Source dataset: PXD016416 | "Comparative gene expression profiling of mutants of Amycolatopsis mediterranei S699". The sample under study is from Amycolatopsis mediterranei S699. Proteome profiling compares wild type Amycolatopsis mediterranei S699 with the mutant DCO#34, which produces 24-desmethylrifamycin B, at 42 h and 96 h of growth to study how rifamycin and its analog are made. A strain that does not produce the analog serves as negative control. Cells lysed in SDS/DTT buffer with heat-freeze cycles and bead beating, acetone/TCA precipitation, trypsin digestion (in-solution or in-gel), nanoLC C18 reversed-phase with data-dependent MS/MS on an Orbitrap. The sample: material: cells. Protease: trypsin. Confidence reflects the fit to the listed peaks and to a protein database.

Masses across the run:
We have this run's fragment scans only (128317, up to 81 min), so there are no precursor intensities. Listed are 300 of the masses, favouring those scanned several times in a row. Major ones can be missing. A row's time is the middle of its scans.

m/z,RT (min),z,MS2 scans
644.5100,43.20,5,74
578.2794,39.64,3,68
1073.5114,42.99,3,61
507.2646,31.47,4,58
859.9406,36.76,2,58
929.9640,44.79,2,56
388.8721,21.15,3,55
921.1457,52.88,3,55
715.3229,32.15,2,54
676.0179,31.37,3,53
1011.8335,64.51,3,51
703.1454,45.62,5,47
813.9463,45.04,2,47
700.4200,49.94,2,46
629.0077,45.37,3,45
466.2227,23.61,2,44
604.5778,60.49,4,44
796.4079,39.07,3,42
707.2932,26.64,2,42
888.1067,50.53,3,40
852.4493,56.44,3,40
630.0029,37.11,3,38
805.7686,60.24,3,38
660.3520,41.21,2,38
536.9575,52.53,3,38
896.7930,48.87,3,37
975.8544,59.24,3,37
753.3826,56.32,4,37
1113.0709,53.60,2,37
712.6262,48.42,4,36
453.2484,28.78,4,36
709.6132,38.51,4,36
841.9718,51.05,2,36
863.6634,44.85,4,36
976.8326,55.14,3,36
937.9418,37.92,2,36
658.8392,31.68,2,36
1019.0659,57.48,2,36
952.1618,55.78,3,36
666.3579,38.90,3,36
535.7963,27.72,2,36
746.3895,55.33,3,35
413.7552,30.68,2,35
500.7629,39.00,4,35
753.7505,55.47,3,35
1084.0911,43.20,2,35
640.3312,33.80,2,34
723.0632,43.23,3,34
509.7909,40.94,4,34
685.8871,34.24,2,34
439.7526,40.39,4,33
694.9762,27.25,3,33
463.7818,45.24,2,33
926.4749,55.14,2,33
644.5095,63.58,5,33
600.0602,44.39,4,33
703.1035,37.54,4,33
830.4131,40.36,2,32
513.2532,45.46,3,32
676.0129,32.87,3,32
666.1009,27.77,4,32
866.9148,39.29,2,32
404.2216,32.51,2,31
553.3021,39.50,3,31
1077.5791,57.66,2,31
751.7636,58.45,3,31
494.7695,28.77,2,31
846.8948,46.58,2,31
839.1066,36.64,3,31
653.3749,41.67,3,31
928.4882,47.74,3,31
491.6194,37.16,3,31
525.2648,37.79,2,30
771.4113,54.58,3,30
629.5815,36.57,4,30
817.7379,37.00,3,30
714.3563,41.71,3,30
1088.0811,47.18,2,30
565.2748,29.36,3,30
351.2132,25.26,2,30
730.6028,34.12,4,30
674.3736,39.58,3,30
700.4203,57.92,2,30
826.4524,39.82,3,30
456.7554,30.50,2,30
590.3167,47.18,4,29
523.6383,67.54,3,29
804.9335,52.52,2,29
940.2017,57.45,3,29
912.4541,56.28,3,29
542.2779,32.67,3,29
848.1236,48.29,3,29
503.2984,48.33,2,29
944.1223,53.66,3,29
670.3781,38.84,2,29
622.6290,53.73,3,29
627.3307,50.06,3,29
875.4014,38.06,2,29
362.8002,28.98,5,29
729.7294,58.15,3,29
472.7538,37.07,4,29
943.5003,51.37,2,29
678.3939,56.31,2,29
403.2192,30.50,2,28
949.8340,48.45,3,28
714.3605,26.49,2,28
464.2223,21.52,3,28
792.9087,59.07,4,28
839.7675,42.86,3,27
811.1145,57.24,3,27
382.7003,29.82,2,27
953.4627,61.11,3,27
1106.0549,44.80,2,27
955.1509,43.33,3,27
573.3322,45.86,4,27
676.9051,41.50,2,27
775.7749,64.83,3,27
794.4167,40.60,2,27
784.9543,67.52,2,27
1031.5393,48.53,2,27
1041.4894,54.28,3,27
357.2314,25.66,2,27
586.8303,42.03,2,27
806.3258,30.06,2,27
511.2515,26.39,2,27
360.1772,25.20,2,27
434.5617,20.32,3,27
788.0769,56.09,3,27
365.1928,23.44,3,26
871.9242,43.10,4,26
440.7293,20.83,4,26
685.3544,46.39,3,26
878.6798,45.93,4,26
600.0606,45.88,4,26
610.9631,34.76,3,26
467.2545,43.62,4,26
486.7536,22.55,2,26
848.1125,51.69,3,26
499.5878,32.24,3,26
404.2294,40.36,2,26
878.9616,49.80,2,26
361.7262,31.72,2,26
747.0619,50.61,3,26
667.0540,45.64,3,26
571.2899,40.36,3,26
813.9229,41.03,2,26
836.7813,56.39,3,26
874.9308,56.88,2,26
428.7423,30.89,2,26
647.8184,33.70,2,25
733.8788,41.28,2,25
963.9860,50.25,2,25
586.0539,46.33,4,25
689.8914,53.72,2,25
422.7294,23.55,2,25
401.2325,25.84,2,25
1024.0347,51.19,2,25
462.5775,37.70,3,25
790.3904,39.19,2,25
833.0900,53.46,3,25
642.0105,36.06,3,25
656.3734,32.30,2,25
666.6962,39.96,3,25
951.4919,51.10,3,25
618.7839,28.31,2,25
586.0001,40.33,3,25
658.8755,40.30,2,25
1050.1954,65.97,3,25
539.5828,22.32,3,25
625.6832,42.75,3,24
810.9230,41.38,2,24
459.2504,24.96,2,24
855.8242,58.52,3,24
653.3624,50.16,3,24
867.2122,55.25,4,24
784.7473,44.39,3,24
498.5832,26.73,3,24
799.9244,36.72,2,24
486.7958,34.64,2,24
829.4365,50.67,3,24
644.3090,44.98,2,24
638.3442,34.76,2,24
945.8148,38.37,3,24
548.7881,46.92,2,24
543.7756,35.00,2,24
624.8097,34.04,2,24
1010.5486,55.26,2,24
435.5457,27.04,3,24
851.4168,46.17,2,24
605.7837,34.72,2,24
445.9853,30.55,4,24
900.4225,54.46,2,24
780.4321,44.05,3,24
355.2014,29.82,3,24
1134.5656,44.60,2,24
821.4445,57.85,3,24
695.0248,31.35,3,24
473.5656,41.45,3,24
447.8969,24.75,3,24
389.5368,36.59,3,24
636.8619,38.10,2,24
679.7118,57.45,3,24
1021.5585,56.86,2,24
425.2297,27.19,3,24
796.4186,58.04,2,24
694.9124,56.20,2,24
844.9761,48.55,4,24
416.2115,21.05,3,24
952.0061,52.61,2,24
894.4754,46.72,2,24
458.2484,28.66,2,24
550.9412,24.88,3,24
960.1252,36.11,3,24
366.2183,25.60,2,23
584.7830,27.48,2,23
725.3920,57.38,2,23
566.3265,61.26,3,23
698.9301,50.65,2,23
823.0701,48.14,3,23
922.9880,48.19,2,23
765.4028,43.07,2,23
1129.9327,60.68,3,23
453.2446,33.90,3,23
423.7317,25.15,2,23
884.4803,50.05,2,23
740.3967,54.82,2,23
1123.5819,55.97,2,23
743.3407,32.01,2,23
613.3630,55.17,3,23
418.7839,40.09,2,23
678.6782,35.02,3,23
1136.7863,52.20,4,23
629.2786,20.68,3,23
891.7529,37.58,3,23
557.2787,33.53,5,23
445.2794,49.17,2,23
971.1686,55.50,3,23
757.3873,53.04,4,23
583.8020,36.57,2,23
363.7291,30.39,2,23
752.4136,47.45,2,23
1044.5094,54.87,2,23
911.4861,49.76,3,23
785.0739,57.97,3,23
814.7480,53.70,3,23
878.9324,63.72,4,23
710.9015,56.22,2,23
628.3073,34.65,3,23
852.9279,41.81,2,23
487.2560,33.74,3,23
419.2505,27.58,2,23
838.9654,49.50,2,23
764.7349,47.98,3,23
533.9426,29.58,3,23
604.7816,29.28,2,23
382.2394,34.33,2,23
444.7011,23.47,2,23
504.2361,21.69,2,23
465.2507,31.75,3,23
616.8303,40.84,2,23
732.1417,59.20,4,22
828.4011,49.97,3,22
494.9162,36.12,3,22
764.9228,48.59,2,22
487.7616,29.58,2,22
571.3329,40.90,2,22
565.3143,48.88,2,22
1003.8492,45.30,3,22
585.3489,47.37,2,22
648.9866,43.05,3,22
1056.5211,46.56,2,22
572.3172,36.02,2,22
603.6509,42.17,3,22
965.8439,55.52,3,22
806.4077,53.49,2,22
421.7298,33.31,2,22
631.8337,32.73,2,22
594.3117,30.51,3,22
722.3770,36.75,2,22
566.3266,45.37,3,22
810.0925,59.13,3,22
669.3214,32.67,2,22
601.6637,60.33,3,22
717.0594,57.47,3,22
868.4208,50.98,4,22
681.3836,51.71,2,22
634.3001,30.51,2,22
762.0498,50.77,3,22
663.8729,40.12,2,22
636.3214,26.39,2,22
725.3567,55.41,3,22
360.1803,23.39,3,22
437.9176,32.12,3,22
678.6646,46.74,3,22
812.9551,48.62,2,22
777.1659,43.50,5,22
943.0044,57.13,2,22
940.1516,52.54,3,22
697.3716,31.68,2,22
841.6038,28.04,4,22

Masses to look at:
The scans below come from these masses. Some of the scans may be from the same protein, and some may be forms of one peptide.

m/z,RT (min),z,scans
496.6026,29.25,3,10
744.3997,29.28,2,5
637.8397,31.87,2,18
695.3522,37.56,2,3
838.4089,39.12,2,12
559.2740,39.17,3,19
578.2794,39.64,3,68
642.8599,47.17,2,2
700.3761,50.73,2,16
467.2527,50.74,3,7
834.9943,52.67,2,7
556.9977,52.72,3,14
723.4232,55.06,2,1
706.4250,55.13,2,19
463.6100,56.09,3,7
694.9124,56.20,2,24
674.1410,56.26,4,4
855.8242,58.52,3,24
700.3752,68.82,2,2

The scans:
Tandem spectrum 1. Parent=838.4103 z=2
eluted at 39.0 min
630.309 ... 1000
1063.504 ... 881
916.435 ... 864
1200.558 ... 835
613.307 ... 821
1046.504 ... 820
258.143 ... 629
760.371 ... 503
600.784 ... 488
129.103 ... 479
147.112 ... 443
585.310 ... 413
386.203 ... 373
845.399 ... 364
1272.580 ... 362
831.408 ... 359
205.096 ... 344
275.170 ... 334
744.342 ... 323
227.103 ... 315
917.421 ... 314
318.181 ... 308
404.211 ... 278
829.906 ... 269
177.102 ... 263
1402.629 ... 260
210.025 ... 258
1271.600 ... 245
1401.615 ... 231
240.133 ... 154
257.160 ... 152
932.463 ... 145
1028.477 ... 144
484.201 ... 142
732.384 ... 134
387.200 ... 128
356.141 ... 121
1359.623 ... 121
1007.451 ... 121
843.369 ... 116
What each peak is: y1-H2O at 129.103, y1 at 147.112, a2 at 177.102, b2 at 205.096, int. PE at 227.103, y2-H2O at 257.160, y2-NH3 at 258.143, y2 at 275.170, b3 at 318.181, int. PEE at 356.141, y3-H2O at 386.203, b4-H2O at 387.200, y3 at 404.211, int. PEEQ at 484.201, a6 at 585.310, y10++ at 600.784, b6 at 613.307, y5 at 630.309, a7 at 732.384, y6 at 744.342, b7 at 760.371, b8 at 831.408, y7 at 845.399, y8 at 916.435, b9 at 932.463, b10-H2O at 1028.477, b10 at 1046.504, y9 at 1063.504, y10 at 1200.558, y11 at 1271.600, b12 at 1272.580
Possible identities:
1. GFLSAHFATNPEEQK [99%]

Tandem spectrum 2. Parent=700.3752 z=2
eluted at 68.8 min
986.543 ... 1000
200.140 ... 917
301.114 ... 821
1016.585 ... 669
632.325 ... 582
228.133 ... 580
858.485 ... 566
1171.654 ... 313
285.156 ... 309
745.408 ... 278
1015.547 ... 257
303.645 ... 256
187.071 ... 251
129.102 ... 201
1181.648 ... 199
What each peak is: y1-H2O at 129.102, b2 at 187.071, int. NI-CO at 200.140, int. NI at 228.133, int. NIG at 285.156, b3 at 301.114, y6 at 632.325, y7 at 745.408, y8 at 858.485, y10 at 986.543
Possible identities:
1. DANIGALLGEAVEK [90%]

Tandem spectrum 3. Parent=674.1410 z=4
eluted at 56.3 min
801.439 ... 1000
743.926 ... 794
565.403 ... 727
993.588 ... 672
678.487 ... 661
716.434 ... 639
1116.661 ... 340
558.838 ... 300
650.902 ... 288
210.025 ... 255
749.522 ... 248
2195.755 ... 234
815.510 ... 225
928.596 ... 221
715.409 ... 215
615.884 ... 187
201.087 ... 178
What each peak is: int. AE at 201.087, y10++ at 558.838, b5 at 565.403, y12++ at 650.902, b6 at 678.487, y13++ at 715.409, y6 at 716.434, y14++ at 743.926, b7 at 749.522, y15++ at 801.439, y7 at 815.510, y8 at 928.596, b9 at 993.588, y10 at 1116.661
Possible identities:
1. KPLLIIAEDVDGEALSTLVVNSLRK [99%]

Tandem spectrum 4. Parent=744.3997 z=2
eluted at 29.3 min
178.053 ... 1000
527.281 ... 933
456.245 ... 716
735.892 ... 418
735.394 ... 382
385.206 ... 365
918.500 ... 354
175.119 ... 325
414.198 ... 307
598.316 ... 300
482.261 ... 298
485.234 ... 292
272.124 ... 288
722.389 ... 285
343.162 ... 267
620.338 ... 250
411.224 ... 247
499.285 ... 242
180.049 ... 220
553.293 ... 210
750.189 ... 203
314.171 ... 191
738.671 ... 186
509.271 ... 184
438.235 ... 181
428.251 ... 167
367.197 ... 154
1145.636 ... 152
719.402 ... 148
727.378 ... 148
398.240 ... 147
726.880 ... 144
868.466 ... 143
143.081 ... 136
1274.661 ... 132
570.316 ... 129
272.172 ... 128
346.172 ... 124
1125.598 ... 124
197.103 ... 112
What each peak is: y1 at 175.119, b2-NH3 at 197.103, y3-NH3 at 346.172, b7++ at 385.206, y6 at 620.338, y7 at 719.402, precursor-H2O++ at 735.394, precursor-NH3++ at 735.892, b8 at 868.466, y9 at 918.500, b11 at 1125.598, y11 at 1145.636, y12 at 1274.661
Possible identities:
1. GRENIAQVGTVTSR [99%]

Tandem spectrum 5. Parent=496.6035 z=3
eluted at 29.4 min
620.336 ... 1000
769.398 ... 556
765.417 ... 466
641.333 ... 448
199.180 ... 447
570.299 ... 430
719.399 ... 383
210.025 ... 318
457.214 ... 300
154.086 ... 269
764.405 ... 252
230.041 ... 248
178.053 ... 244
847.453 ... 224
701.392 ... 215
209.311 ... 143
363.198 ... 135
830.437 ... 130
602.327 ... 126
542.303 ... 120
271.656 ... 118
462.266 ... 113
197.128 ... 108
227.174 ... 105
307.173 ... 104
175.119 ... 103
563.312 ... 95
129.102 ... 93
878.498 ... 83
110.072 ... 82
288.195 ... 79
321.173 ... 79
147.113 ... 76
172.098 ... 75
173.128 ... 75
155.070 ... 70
The same neutral mass as scan 4, at another charge and at about the same time. Shared peaks include that scan's y1, y6 and y7.
What each peak is: y1 at 175.119, b6++ at 321.173, y3 at 363.198, b4 at 457.214, y4 at 462.266, a5 at 542.303, y5 at 563.312, b5 at 570.299, y6-H2O at 602.327, y6 at 620.336, b6 at 641.333, y7-H2O at 701.392, y7 at 719.399, b7 at 769.398, y8-NH3 at 830.437, y8 at 847.453
Possible identities:
1. GRENIAQVGTVTSR [99%]

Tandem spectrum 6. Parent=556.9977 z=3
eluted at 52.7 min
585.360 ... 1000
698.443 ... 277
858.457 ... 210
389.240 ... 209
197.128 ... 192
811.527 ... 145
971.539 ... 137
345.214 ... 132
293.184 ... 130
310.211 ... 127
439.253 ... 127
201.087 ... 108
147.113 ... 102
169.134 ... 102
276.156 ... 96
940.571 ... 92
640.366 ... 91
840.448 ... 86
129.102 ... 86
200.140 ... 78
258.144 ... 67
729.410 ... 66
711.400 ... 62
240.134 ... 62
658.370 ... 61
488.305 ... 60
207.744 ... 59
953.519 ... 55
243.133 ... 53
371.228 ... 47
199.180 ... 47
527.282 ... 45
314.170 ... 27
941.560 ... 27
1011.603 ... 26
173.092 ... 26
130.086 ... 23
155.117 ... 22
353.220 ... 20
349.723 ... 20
What each peak is: y1-H2O at 129.102, y1-NH3 at 130.086, y1 at 147.113, int. PV-CO at 169.134, int. AE-CO at 173.092, int. PV at 197.128, int. AE at 201.087, b2-H2O at 240.134, int. EL at 243.133, b2 at 258.144, y2 at 276.156, y5++ at 293.184, int. LPV at 310.211, int. LAE at 314.170, y6++ at 349.723, b3-H2O at 353.220, b3 at 371.228, y3 at 389.240, int. PVLE at 439.253, y4 at 488.305, b5-H2O at 527.282, y5 at 585.360, b6-H2O at 640.366, b6 at 658.370, y6 at 698.443, b7-H2O at 711.400, b7 at 729.410, y7 at 811.527, b8-H2O at 840.448, b8 at 858.457, y8 at 940.571, b9-H2O at 953.519, b9 at 971.539, y9 at 1011.603
Possible identities:
1. EKISSLAELLPVLEK [99%]

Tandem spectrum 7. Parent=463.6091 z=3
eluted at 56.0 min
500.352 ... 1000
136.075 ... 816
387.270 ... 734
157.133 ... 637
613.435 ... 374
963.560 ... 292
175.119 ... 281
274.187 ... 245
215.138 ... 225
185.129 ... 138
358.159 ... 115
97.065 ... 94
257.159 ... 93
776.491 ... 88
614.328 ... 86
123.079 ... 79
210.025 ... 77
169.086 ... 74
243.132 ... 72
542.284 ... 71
What each peak is: Y immonium at 136.075, a2 at 157.133, y1 at 175.119, b2 at 185.129, int. LE-CO at 215.138, int. LE at 243.132, y2-NH3 at 257.159, y2 at 274.187, int. LED at 358.159, y3 at 387.270, y4 at 500.352, b5 at 542.284, y5 at 613.435, y6 at 776.491
Possible identities:
1. AILEDAYILLVR [99%]

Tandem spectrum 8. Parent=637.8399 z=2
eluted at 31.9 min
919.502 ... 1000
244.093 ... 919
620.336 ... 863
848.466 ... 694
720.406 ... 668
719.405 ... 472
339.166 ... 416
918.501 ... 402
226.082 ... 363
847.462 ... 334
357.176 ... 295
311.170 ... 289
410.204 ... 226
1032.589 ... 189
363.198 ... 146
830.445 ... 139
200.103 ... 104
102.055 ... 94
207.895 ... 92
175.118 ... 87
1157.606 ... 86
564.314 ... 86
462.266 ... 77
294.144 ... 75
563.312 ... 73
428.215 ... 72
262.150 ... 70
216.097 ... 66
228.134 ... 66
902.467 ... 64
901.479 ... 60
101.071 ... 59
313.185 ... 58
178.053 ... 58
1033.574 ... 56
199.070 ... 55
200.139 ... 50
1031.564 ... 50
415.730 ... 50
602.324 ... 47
Against scan 4, the neutral mass is about 213.12 Da lighter. Recurring here: that scan's y1, y6, y7 and y9.
What each peak is: Q immonium at 101.071, a1 at 102.055, y1 at 175.118, int. AQ at 200.103, int. NI-CO at 200.139, a2 at 216.097, b2-H2O at 226.082, int. NI at 228.134, b2 at 244.093, y2 at 262.150, int. IAQ at 313.185, b3-H2O at 339.166, b3 at 357.176, y3 at 363.198, b4-H2O at 410.204, b4 at 428.215, y4 at 462.266, y5 at 563.312, y11-H2O++ at 564.314, y6-H2O at 602.324, y6 at 620.336, y7 at 719.405, y8 at 847.462, y9-NH3 at 901.479, y9 at 918.501
Possible identities:
1. ENIAQVGTVTSR [99%]

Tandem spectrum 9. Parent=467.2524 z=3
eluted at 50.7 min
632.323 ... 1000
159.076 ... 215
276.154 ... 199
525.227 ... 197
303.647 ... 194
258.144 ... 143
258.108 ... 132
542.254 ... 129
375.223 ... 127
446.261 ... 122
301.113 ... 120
What each peak is: a2 at 159.076, int. GEA at 258.108, y2-H2O at 258.144, y2 at 276.154, b3 at 301.113, y3 at 375.223, y4 at 446.261, b6-NH3 at 525.227, b6 at 542.254, y6 at 632.323
Possible identities:
1. DANIGALLGEAVEK [90%]

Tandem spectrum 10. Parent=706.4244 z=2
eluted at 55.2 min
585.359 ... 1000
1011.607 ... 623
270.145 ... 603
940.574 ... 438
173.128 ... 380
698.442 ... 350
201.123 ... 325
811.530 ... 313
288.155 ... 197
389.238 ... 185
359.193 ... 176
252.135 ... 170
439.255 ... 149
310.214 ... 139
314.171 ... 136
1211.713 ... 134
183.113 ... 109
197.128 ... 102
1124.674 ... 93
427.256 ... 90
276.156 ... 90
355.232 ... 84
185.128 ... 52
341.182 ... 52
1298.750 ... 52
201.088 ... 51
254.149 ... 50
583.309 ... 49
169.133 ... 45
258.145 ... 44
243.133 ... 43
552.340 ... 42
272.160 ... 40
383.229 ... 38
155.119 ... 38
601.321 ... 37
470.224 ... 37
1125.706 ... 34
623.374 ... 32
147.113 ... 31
Compared with scan 6, this peptide measures about 257.14 Da lighter. The peaks in common include that scan's y1, y2, y3, y5, y6, y7, y8 and y9. Shifted by that mass: scan 6's b8 to 601.321 (b6 here).
What each peak is: y1 at 147.113, int. PV-CO at 169.133, a2 at 173.128, b2-H2O at 183.113, int. LA at 185.128, int. PV at 197.128, int. AE at 201.088, b2 at 201.123, int. EL at 243.133, int. SLA-H2O at 254.149, y2-H2O at 258.145, b3-H2O at 270.145, int. SLA at 272.160, y2 at 276.156, b3 at 288.155, int. LPV at 310.214, int. LAE at 314.171, int. SSLA at 359.193, b4-H2O at 383.229, y3 at 389.238, int. LAEL at 427.256, int. PVLE at 439.255, b6-H2O at 583.309, y5 at 585.359, b6 at 601.321, y6 at 698.442, y7 at 811.530, y8 at 940.574, y9 at 1011.607, y10 at 1124.674, y11 at 1211.713, y12 at 1298.750
Possible identities:
1. ISSLAELLPVLEK [99%]

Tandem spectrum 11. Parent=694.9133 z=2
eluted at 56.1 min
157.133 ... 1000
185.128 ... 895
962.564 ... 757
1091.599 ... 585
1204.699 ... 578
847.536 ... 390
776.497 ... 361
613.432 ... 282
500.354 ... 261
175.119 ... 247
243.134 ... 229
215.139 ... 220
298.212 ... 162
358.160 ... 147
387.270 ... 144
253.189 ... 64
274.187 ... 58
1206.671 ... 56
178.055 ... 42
Same neutral mass as scan 7, at another charge and at about the same time. The peaks in common include that scan's b2, y1, y2, y3, y4, y5 and y6.
What each peak is: a2 at 157.133, y1 at 175.119, b2 at 185.128, int. LE-CO at 215.139, int. LE at 243.134, y2 at 274.187, b3 at 298.212, int. LED at 358.160, y3 at 387.270, y4 at 500.354, y5 at 613.432, y6 at 776.497, y7 at 847.536, y8 at 962.564, y9 at 1091.599, y10 at 1204.699
Possible identities:
1. AILEDAYILLVR [99%]

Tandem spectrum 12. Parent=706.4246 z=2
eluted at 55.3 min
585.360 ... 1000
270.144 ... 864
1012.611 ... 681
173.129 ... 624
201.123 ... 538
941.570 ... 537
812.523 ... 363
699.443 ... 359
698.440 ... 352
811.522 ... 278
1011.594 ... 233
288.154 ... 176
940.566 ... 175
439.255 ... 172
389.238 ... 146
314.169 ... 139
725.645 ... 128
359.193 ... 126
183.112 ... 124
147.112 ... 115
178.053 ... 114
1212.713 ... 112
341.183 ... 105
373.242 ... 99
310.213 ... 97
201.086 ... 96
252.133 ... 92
The same precursor as scan 10 and at about the same time. Shared peaks include scan 10's b3, y1, y3, y5, y6, y7, y8 and y9.
What each peak is: y1 at 147.112, a2 at 173.129, b2-H2O at 183.112, int. AE at 201.086, b2 at 201.123, b3-H2O at 270.144, b3 at 288.154, int. LPV at 310.213, int. LAE at 314.169, int. SSLA at 359.193, y3 at 389.238, int. PVLE at 439.255, y5 at 585.360, y6 at 698.440, y7 at 811.522, y8 at 940.566, y9 at 1011.594
Possible identities:
1. ISSLAELLPVLEK [99%]

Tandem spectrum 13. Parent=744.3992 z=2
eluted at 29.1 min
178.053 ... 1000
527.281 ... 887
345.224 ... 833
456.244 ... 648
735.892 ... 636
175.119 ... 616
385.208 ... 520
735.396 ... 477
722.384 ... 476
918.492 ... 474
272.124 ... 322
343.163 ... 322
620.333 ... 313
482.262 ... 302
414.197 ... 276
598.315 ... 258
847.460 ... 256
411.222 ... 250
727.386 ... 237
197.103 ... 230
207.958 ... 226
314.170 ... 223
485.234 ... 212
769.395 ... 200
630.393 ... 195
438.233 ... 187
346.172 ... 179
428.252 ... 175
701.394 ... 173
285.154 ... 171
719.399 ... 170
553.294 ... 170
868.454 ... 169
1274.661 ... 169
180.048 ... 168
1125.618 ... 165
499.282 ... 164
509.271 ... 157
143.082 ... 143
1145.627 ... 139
Same precursor as scan 4 and at about the same time. Recurring here: that scan's b8, b11, y1, y6, y7, y9, y11 and y12.
What each peak is: y1 at 175.119, b2-NH3 at 197.103, int. QVG at 285.154, y3-NH3 at 346.172, b7++ at 385.208, y6 at 620.333, y7-H2O at 701.394, y7 at 719.399, precursor-H2O++ at 735.396, precursor-NH3++ at 735.892, b7 at 769.395, y8 at 847.460, b8 at 868.454, y9 at 918.492, b11 at 1125.618, y11 at 1145.627, y12 at 1274.661
Possible identities:
1. GRENIAQVGTVTSR [99%]

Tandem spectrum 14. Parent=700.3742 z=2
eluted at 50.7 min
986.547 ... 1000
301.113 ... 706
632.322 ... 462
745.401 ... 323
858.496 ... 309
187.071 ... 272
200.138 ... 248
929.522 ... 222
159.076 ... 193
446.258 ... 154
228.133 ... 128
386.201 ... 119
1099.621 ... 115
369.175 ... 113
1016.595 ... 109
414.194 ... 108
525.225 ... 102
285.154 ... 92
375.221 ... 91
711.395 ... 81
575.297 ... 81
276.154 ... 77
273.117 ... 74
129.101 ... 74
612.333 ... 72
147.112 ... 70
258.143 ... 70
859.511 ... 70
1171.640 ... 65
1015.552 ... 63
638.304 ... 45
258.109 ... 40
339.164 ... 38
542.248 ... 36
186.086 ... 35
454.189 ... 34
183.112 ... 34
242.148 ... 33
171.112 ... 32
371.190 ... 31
Same neutral mass as scan 9, in a different charge state and at about the same time. The peaks in common include that scan's b3, b6, y2, y3, y4 and y6.
What each peak is: y1-H2O at 129.101, y1 at 147.112, a2 at 159.076, int. IG at 171.112, int. AN at 186.086, b2 at 187.071, int. NI-CO at 200.138, int. NI at 228.133, int. IGA at 242.148, int. GEA at 258.109, y2-H2O at 258.143, a3 at 273.117, y2 at 276.154, int. NIG at 285.154, b3 at 301.113, int. LGEA at 371.190, y3 at 375.221, a4 at 386.201, b4 at 414.194, y4 at 446.258, b5-NH3 at 454.189, b6-NH3 at 525.225, b6 at 542.248, y5 at 575.297, y6 at 632.322, b7-NH3 at 638.304, y7 at 745.401, y8 at 858.496, y9 at 929.522, y10 at 986.547, y11 at 1099.621
Possible identities:
1. DANIGALLGEAVEK [99%]

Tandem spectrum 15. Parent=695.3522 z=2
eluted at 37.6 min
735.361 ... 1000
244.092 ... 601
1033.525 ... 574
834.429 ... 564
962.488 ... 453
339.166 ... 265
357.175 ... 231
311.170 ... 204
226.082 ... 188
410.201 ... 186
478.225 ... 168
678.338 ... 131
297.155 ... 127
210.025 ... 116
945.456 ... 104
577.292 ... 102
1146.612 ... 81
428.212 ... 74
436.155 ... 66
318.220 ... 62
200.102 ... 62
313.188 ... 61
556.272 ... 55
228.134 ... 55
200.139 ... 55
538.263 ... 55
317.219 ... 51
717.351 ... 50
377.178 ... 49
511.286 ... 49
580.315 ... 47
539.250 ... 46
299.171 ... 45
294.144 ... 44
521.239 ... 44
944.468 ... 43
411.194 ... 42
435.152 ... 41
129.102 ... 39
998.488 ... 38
Relative to scan 8, the neutral mass is about 115.02 Da heavier. Recurring here: that scan's b2, b3 and b4. Moved by the same mass: that scan's y2 to 377.178 (y3 here), y3 to 478.225 (y4 here), y4 to 577.292 (y5 here), y5 to 678.338 (y6 here), y6 to 735.361 (y7 here).
What each peak is: int. AQ at 200.102, int. NI-CO at 200.139, b2-H2O at 226.082, int. NI at 228.134, b2 at 244.092, int. NIA at 299.171, int. IAQ at 313.188, b3-H2O at 339.166, b3 at 357.175, y3 at 377.178, b4-H2O at 410.201, b4 at 428.212, y4 at 478.225, b5-H2O at 538.263, b5-NH3 at 539.250, b5 at 556.272, y5 at 577.292, y6 at 678.338, y7-H2O at 717.351, y7 at 735.361, y8 at 834.429, y9-H2O at 944.468, y9-NH3 at 945.456, y9 at 962.488, y10 at 1033.525, y11 at 1146.612
Possible identities:
1. ENIAQVGTVTSRD [99%]

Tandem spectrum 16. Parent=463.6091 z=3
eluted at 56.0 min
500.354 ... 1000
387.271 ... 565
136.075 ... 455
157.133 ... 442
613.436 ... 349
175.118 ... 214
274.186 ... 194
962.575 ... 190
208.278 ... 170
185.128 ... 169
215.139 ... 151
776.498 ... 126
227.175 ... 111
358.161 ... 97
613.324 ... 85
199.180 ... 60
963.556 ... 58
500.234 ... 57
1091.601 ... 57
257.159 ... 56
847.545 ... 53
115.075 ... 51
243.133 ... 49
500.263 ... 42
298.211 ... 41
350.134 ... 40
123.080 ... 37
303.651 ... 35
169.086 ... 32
The same precursor as scan 7 and at about the same time. Recurring here: scan 7's b2, y1, y2, y3, y4, y5 and y6.
What each peak is: Y immonium at 136.075, a2 at 157.133, y1 at 175.118, b2 at 185.128, int. IL-CO at 199.180, int. LE-CO at 215.139, int. IL at 227.175, int. LE at 243.133, y2-NH3 at 257.159, y2 at 274.186, b3 at 298.211, int. DAY at 350.134, int. LED at 358.161, y3 at 387.271, y4 at 500.354, b6 at 613.324, y5 at 613.436, y6 at 776.498, y7 at 847.545, y8 at 962.575, y9 at 1091.601
Possible identities:
1. AILEDAYILLVR [99%]

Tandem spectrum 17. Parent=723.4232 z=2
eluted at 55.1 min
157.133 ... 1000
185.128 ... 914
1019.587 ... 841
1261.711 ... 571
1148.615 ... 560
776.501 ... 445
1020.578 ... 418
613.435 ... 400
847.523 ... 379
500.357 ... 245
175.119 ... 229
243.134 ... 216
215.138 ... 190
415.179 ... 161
Against scan 11, this peptide measures about 57.02 Da heavier. Shared peaks include that scan's b2, y1, y4, y5, y6 and y7. Moved by the same mass: scan 11's y8 to 1019.587, y9 to 1148.615, y10 to 1261.711.
What each peak is: a2 at 157.133, y1 at 175.119, b2 at 185.128, int. LE-CO at 215.138, int. LE at 243.134, int. LED(cam) at 415.179, y4 at 500.357, y5 at 613.435, y6 at 776.501, y7 at 847.523, y8 at 1019.587, y9 at 1148.615, y10 at 1261.711
Possible identities:
1. AILED(cam)AYILLVR [75%]

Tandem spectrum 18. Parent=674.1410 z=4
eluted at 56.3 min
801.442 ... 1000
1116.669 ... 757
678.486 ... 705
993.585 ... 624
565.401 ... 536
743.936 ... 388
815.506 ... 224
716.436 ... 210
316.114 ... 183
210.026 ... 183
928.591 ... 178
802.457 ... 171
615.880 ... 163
The same precursor as scan 3 and at about the same time. Shared peaks include scan 3's b6, b9, y6, y7, y8, y10, y14++ and y15++.
What each peak is: int. AED at 316.114, b5 at 565.401, b6 at 678.486, y6 at 716.436, y14++ at 743.936, y15++ at 801.442, y7 at 815.506, y8 at 928.591, b9 at 993.585, y10 at 1116.669
Possible identities:
1. KPLLIIAEDVDGEALSTLVVNSLRK [90%]

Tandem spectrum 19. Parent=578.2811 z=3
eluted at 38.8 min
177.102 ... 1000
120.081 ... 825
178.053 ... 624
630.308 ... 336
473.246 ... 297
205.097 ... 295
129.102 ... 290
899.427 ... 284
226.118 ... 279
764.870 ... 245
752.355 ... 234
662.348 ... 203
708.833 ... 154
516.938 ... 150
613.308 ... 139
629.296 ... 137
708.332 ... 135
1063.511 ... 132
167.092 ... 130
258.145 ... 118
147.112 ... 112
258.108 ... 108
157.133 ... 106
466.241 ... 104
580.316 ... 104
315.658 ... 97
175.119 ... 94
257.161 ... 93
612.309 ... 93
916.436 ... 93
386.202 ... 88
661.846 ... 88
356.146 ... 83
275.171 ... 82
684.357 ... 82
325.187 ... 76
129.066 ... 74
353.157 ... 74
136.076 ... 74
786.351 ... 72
Compared with scan 1, the neutral mass is about 57.02 Da heavier. The peaks in common include that scan's b2, y1, y2, y5, y8 and y9. Moved by the same mass, divided by the ion's charge: scan 1's y10++ to 629.296.
What each peak is: F immonium at 120.081, y1-H2O at 129.102, y1 at 147.112, a2 at 177.102, b2 at 205.097, y2-H2O at 257.161, int. EQ at 258.108, y2-NH3 at 258.145, y2 at 275.171, y5++ at 315.658, int. SAH(cam) at 353.157, int. PEE at 356.146, y3-H2O at 386.202, int. LSAH(cam) at 466.241, y10++ at 629.296, y5 at 630.308, y12++ at 708.332, y12++ iso1 at 708.833, y13++ at 764.870, y8 at 916.436, y9 at 1063.511
Possible identities:
1. GFLSAH(cam)FATNPEEQK [70%]

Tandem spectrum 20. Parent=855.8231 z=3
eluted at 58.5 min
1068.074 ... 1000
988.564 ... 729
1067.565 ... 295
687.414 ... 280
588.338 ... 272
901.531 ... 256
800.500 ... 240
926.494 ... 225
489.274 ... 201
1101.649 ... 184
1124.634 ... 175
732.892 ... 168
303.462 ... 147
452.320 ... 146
Relative to scan 3, the neutral mass is about 128.09 Da lighter. Moved by the same mass: scan 3's y6 to 588.338 (y5 here), y7 to 687.414 (y6 here), y8 to 800.500 (y7 here), y10 to 988.564 (y9 here).
What each peak is: b4 at 452.320, y4 at 489.274, y5 at 588.338, y6 at 687.414, b14++ at 732.892, y7 at 800.500, y8 at 901.531, y9 at 988.564, y10 at 1101.649
Possible identities:
1. KPLLIIAEDVDGEALSTLVVNSLR [90%]

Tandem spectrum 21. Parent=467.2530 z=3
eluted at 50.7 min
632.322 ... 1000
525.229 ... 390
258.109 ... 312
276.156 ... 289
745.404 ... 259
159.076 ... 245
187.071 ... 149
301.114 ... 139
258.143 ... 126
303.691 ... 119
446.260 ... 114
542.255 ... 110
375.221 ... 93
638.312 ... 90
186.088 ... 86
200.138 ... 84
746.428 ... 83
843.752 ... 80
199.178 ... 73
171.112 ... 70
The same neutral mass as scan 2, at another charge, but 18 min earlier. Shared peaks include that scan's b2, b3, y6 and y7.
What each peak is: a2 at 159.076, int. IG at 171.112, int. AN at 186.088, b2 at 187.071, int. GEA at 258.109, y2-H2O at 258.143, y2 at 276.156, b3 at 301.114, y3 at 375.221, y4 at 446.260, b6-NH3 at 525.229, b6 at 542.255, y6 at 632.322, b7-NH3 at 638.312, y7 at 745.404
Possible identities:
1. DANIGALLGEAVEK [99%]

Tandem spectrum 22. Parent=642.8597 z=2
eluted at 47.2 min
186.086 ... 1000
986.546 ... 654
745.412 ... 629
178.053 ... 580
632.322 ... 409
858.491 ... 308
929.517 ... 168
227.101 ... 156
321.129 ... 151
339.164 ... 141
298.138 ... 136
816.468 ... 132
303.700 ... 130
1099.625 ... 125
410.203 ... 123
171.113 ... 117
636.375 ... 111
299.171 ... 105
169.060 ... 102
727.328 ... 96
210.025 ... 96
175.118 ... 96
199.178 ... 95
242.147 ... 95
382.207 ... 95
Relative to scan 14, this peptide measures about 115.03 Da lighter. Recurring here: scan 14's y6, y7, y8, y9, y10 and y11. Moved by the same mass: scan 14's b3 to 186.086 (b2 here), b4 to 299.171 (b3 here).
What each peak is: b2-NH3 at 169.060, int. IG at 171.113, b2 at 186.086, int. IGA at 242.147, b3 at 299.171, b4-NH3 at 339.164, b5-NH3 at 410.203, y6 at 632.322, b7-NH3 at 636.375, y7 at 745.412, y8 at 858.491, y9 at 929.517, y10 at 986.546, y11 at 1099.625
Possible identities:
1. ANIGALLGEAVEK [99%]

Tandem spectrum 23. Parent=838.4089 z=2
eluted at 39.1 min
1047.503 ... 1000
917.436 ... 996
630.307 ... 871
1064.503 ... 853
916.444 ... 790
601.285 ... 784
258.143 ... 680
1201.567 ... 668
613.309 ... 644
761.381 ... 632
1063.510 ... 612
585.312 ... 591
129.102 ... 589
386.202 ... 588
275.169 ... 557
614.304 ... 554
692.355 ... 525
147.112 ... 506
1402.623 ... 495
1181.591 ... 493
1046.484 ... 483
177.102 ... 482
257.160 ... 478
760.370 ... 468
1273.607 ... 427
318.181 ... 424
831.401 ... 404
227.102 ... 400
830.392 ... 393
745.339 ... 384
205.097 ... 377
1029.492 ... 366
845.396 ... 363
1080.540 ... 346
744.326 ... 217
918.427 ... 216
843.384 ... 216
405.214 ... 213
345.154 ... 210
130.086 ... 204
Same precursor as scan 1 and at about the same time. The peaks in common include scan 1's b7, b8, y1, y2, y5, y7, y8 and y9.
What each peak is: y1-H2O at 129.102, y1-NH3 at 130.086, y1 at 147.112, a2 at 177.102, b2 at 205.097, int. PE at 227.102, y2-H2O at 257.160, y2-NH3 at 258.143, y2 at 275.169, b3 at 318.181, y3-H2O at 386.202, b4 at 405.214, a6 at 585.312, b6 at 613.309, y5 at 630.307, b7 at 760.370, b8 at 831.401, y7 at 845.396, y8 at 916.444, b10-NH3 at 1029.492, y9-NH3 at 1046.484, y9 at 1063.510
Possible identities:
1. GFLSAHFATNPEEQK [99%]

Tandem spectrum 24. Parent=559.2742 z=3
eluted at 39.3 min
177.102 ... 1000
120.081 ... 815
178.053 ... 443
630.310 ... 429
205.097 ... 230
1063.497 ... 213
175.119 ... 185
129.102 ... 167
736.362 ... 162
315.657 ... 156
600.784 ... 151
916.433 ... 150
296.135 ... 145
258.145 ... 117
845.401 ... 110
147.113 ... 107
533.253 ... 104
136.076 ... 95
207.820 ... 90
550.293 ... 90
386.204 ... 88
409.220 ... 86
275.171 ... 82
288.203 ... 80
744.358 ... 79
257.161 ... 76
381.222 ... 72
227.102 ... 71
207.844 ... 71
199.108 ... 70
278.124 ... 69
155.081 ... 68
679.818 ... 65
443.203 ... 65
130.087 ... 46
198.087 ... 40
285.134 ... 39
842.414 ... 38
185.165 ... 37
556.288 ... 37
The same neutral mass as scan 23, in a different charge state and at about the same time. The peaks in common include scan 23's b2, y1, y2, y5, y7, y8 and y9.
What each peak is: F immonium at 120.081, y1-H2O at 129.102, y1-NH3 at 130.087, y1 at 147.113, a2 at 177.102, int. PE-CO at 199.108, b2 at 205.097, int. PE at 227.102, y2-H2O at 257.161, y2-NH3 at 258.145, y2 at 275.171, int. SAH-H2O at 278.124, int. HF at 285.134, int. SAH at 296.135, y5++ at 315.657, y3-H2O at 386.204, int. LSAH at 409.220, int. SAHF at 443.203, y4 at 533.253, y10++ at 600.784, y5 at 630.310, y12++ at 679.818, y13++ at 736.362, y6 at 744.358, y7 at 845.401, y8 at 916.433, y9 at 1063.497
Possible identities:
1. GFLSAHFATNPEEQK [99%]

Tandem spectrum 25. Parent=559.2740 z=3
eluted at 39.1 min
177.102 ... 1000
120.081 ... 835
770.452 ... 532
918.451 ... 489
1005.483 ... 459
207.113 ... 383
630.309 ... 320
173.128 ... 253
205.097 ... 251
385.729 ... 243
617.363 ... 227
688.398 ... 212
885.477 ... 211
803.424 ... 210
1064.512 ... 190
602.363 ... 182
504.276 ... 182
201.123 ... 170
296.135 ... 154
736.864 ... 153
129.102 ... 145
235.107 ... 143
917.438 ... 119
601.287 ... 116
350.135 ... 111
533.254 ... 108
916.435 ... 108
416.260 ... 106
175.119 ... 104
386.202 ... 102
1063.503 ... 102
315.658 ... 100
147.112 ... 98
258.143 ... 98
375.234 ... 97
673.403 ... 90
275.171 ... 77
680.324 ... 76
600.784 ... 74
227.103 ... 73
The same precursor as scan 24 and at about the same time. Shared peaks include scan 24's y1, y2, y4, y5, y5++, y8, y9 and y10++.
What each peak is: F immonium at 120.081, y1-H2O at 129.102, y1 at 147.112, a2 at 177.102, b2 at 205.097, y2-NH3 at 258.143, y2 at 275.171, int. SAH at 296.135, y5++ at 315.658, y3-H2O at 386.202, y4 at 533.254, y10++ at 600.784, y5 at 630.309, y8 at 916.435, y8 iso1 at 917.438, y9 at 1063.503
Possible identities:
1. GFLSAHFATNPEEQK [99%]
Apparently also in the isolation window: LSDDALESLR, 2+, precursor 559.79. Ions: y1 at 175.119, b2 at 201.123, y3 at 375.234, y4 at 504.276, y5 at 617.363, y6 at 688.398, y7 at 803.424, y8 at 918.451, y9 at 1005.483

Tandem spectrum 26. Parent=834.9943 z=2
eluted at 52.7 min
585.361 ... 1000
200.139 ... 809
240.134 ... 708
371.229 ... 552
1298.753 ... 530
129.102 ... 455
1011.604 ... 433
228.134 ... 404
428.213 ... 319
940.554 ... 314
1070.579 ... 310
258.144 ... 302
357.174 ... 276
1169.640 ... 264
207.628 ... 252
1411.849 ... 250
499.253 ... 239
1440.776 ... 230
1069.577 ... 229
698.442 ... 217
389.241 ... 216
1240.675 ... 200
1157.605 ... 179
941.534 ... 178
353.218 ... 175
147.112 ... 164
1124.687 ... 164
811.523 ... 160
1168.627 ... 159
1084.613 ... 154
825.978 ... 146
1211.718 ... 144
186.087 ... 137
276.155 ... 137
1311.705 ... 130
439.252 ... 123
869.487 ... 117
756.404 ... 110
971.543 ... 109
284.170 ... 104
Same neutral mass as scan 6, at another charge and at about the same time. Recurring here: scan 6's y1, y2, y3, y5, y6, y7, y8 and y9.
What each peak is: y1-H2O at 129.102, y1 at 147.112, b2-H2O at 240.134, b2 at 258.144, y2 at 276.155, b3-H2O at 353.218, b3 at 371.229, y3 at 389.241, int. PVLE at 439.252, y5 at 585.361, y6 at 698.442, y7 at 811.523, precursor-H2O++ at 825.978, y8 at 940.554, b9 at 971.543, y9 at 1011.604, b10 at 1084.613, y10 at 1124.687, y11 at 1211.718, y12 at 1298.753, y13 at 1411.849
Possible identities:
1. EKISSLAELLPVLEK [99%]

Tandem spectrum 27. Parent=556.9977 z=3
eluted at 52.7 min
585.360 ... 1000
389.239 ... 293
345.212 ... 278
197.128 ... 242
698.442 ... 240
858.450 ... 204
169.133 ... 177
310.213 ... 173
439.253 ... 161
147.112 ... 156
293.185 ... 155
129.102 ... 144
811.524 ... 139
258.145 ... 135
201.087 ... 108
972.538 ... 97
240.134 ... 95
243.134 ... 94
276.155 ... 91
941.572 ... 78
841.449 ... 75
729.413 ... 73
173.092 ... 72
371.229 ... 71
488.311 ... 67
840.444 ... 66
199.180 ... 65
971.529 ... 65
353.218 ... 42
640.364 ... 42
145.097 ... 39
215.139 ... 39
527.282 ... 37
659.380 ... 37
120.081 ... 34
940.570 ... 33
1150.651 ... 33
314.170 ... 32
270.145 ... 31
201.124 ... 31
Same precursor as scan 6 and at about the same time. The peaks in common include scan 6's y2, y3, y4, y5, y5++, y6, y7 and y8.
What each peak is: y1-H2O at 129.102, y1 at 147.112, int. PV-CO at 169.133, int. AE-CO at 173.092, int. PV at 197.128, int. AE at 201.087, int. IS at 201.124, int. EL-CO at 215.139, b2-H2O at 240.134, int. EL at 243.134, b2 at 258.145, y2 at 276.155, y5++ at 293.185, int. LPV at 310.213, int. LAE at 314.170, b3-H2O at 353.218, b3 at 371.229, y3 at 389.239, int. PVLE at 439.253, y4 at 488.311, b5-H2O at 527.282, y5 at 585.360, b6-H2O at 640.364, y6 at 698.442, b7 at 729.413, y7 at 811.524, b8-H2O at 840.444, b8 at 858.450, y8 at 940.570, b9 at 971.529
Possible identities:
1. EKISSLAELLPVLEK [99%]

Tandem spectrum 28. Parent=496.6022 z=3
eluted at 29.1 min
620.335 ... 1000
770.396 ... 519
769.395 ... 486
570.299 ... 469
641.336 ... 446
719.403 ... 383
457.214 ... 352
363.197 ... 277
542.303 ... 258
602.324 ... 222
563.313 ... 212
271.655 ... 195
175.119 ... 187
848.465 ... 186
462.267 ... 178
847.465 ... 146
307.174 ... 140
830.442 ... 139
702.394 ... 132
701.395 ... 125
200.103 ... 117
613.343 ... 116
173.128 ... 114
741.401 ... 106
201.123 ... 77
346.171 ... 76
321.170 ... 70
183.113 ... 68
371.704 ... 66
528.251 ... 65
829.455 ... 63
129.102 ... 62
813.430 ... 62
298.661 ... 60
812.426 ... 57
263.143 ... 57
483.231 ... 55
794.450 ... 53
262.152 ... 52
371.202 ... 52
The same neutral mass as scan 4, in a different charge state and at about the same time. Recurring here: that scan's y1, y6 and y7.
What each peak is: int. TV-CO at 173.128, y1 at 175.119, int. TV-H2O at 183.113, int. AQ at 200.103, int. TV at 201.123, y2 at 262.152, b6++ at 321.170, y3-NH3 at 346.171, y3 at 363.197, b4 at 457.214, y4 at 462.267, a5 at 542.303, y5 at 563.313, b5 at 570.299, y6-H2O at 602.324, a6 at 613.343, y6 at 620.335, b6 at 641.336, y7-H2O at 701.395, y7 at 719.403, a7 at 741.401, b7 at 769.395, y8-H2O at 829.455, y8-NH3 at 830.442, y8 at 847.465
Possible identities:
1. GRENIAQVGTVTSR [99%]

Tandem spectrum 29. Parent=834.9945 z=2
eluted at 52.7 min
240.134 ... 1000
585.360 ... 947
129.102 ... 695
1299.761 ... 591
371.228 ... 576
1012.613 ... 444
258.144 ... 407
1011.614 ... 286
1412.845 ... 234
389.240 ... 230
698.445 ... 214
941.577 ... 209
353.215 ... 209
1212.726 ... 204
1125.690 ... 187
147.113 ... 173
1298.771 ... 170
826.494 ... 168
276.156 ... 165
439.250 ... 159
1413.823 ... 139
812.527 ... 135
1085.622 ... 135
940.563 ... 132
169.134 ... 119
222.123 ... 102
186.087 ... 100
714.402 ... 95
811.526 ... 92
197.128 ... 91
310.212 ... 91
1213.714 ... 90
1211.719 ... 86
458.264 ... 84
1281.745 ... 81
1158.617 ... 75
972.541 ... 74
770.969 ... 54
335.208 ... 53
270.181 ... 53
Same precursor as scan 26 and at about the same time. Shared peaks include that scan's y3, y5, y6, y7, y8, y9, y11 and y12.
What each peak is: y1-H2O at 129.102, y1 at 147.113, int. PV-CO at 169.134, int. PV at 197.128, b2-H2O at 240.134, b2 at 258.144, y2 at 276.156, int. LPV at 310.212, b3-H2O at 353.215, b3 at 371.228, y3 at 389.240, b4 at 458.264, y5 at 585.360, y6 at 698.445, y7 at 811.526, precursor-NH3++ at 826.494, y8 at 940.563, y9 at 1011.614, y11 at 1211.719, y12-NH3 at 1281.745, y12 at 1298.771
Possible identities:
1. EKISSLAELLPVLEK [99%]

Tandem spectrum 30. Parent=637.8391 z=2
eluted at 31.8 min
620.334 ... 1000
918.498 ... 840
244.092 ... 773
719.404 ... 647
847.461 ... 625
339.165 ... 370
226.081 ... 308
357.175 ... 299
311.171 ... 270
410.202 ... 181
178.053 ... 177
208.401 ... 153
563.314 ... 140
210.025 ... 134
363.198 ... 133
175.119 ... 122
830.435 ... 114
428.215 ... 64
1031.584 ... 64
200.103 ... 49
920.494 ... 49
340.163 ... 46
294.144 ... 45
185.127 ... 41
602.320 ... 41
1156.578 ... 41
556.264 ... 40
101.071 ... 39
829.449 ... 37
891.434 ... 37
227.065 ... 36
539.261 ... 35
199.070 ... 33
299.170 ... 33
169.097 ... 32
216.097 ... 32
The same precursor as scan 8 and at about the same time. Shared peaks include that scan's b4, y1, y3, y5, y6, y7, y8 and y9.
What each peak is: Q immonium at 101.071, y1 at 175.119, int. IA at 185.127, int. AQ at 200.103, a2 at 216.097, b2-H2O at 226.081, b2-NH3 at 227.065, b2 at 244.092, int. NIA at 299.170, b3-H2O at 339.165, b3 at 357.175, y3 at 363.198, b4-H2O at 410.202, b4 at 428.215, y5 at 563.314, y6-H2O at 602.320, y6 at 620.334, y7 at 719.404, y8-H2O at 829.449, y8-NH3 at 830.435, y8 at 847.461, y9 at 918.498, y10 at 1031.584
Possible identities:
1. ENIAQVGTVTSR [99%]

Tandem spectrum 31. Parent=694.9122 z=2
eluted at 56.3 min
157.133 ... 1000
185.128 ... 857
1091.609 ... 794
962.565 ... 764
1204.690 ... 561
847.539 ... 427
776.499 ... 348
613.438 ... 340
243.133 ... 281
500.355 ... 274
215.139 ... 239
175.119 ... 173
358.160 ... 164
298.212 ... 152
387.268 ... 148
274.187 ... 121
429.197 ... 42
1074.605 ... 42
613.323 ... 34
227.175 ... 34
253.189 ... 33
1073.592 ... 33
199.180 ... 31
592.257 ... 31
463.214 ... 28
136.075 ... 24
The same precursor as scan 11 and at about the same time. The peaks in common include that scan's y3, y4, y5, y6, y7, y8, y9 and y10.
What each peak is: Y immonium at 136.075, a2 at 157.133, y1 at 175.119, b2 at 185.128, int. IL-CO at 199.180, int. LE-CO at 215.139, int. IL at 227.175, int. LE at 243.133, y2 at 274.187, b3 at 298.212, int. LED at 358.160, y3 at 387.268, int. LEDA at 429.197, int. DAYI at 463.214, y4 at 500.355, b6 at 613.323, y5 at 613.438, y6 at 776.499, y7 at 847.539, y8 at 962.565, y9-H2O at 1073.592, y9 at 1091.609, y10 at 1204.690
Possible identities:
1. AILEDAYILLVR [99%]

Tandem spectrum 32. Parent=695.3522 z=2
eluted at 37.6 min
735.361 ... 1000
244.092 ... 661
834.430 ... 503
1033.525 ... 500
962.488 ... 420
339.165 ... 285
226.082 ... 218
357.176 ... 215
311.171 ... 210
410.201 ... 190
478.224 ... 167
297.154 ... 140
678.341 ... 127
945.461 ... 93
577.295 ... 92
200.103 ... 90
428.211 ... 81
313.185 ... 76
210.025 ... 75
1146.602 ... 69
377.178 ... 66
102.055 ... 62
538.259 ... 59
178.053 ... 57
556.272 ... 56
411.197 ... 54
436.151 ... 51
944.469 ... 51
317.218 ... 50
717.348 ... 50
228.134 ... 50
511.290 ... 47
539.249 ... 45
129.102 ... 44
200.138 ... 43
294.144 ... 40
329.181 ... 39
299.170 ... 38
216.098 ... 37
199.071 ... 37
Same precursor as scan 15 and at about the same time. The peaks in common include that scan's y4, y5, y6, y7, y8, y9, y10 and y11.
What each peak is: a1 at 102.055, int. AQ at 200.103, int. NI-CO at 200.138, a2 at 216.098, b2-H2O at 226.082, int. NI at 228.134, b2 at 244.092, int. NIA at 299.170, int. IAQ at 313.185, a3 at 329.181, b3-H2O at 339.165, b3 at 357.176, y3 at 377.178, b4-H2O at 410.201, b4 at 428.211, y4 at 478.224, b5-H2O at 538.259, b5-NH3 at 539.249, b5 at 556.272, y5 at 577.295, y6 at 678.341, y7-H2O at 717.348, y7 at 735.361, y8 at 834.430, y9-H2O at 944.469, y9-NH3 at 945.461, y9 at 962.488, y10 at 1033.525, y11 at 1146.602
Possible identities:
1. ENIAQVGTVTSRD [99%]

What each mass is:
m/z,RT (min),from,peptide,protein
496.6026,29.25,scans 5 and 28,GRENIAQVGTVTSR,groEL
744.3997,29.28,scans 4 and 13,GRENIAQVGTVTSR,groEL
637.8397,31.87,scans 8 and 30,ENIAQVGTVTSR,groEL
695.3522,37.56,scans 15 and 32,ENIAQVGTVTSRD,groEL
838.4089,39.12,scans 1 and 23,GFLSAHFATNPEEQK,groEL
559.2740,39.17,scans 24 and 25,GFLSAHFATNPEEQK,groEL
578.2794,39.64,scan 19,GFLSAH(cam)FATNPEEQK (uncertain),"groEL, if the peptide is right"
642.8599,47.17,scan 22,ANIGALLGEAVEK,groEL
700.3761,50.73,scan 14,DANIGALLGEAVEK,groEL
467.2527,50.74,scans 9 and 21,DANIGALLGEAVEK,groEL
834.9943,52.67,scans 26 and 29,EKISSLAELLPVLEK,groEL
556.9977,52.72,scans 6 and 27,EKISSLAELLPVLEK,groEL
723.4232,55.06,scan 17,AILED(cam)AYILLVR (uncertain),"groEL, if the peptide is right"
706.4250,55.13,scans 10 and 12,ISSLAELLPVLEK,groEL
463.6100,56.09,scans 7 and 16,AILEDAYILLVR,groEL
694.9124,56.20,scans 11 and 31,AILEDAYILLVR,groEL
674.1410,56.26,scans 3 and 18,KPLLIIAEDVDGEALSTLVVNSLRK,groEL
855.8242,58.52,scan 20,KPLLIIAEDVDGEALSTLVVNSLR,groEL
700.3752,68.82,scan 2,DANIGALLGEAVEK,groEL

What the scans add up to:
- Scans 1, 2, 3, 4, 5, 6, 7, 8, 9, 10, 11, 12, 13, 14, 15, 16, 18, 20, 21, 22, 23, 24, 25, 26, 27, 28, 29, 30, 31 and 32: 11 peptides of Chaperonin GroEL (groEL, A0A9R0U687). These scans cover residues 139-166, 196-237 and 243-267 of its 537 residues. Scans 17 and 19 may belong here too.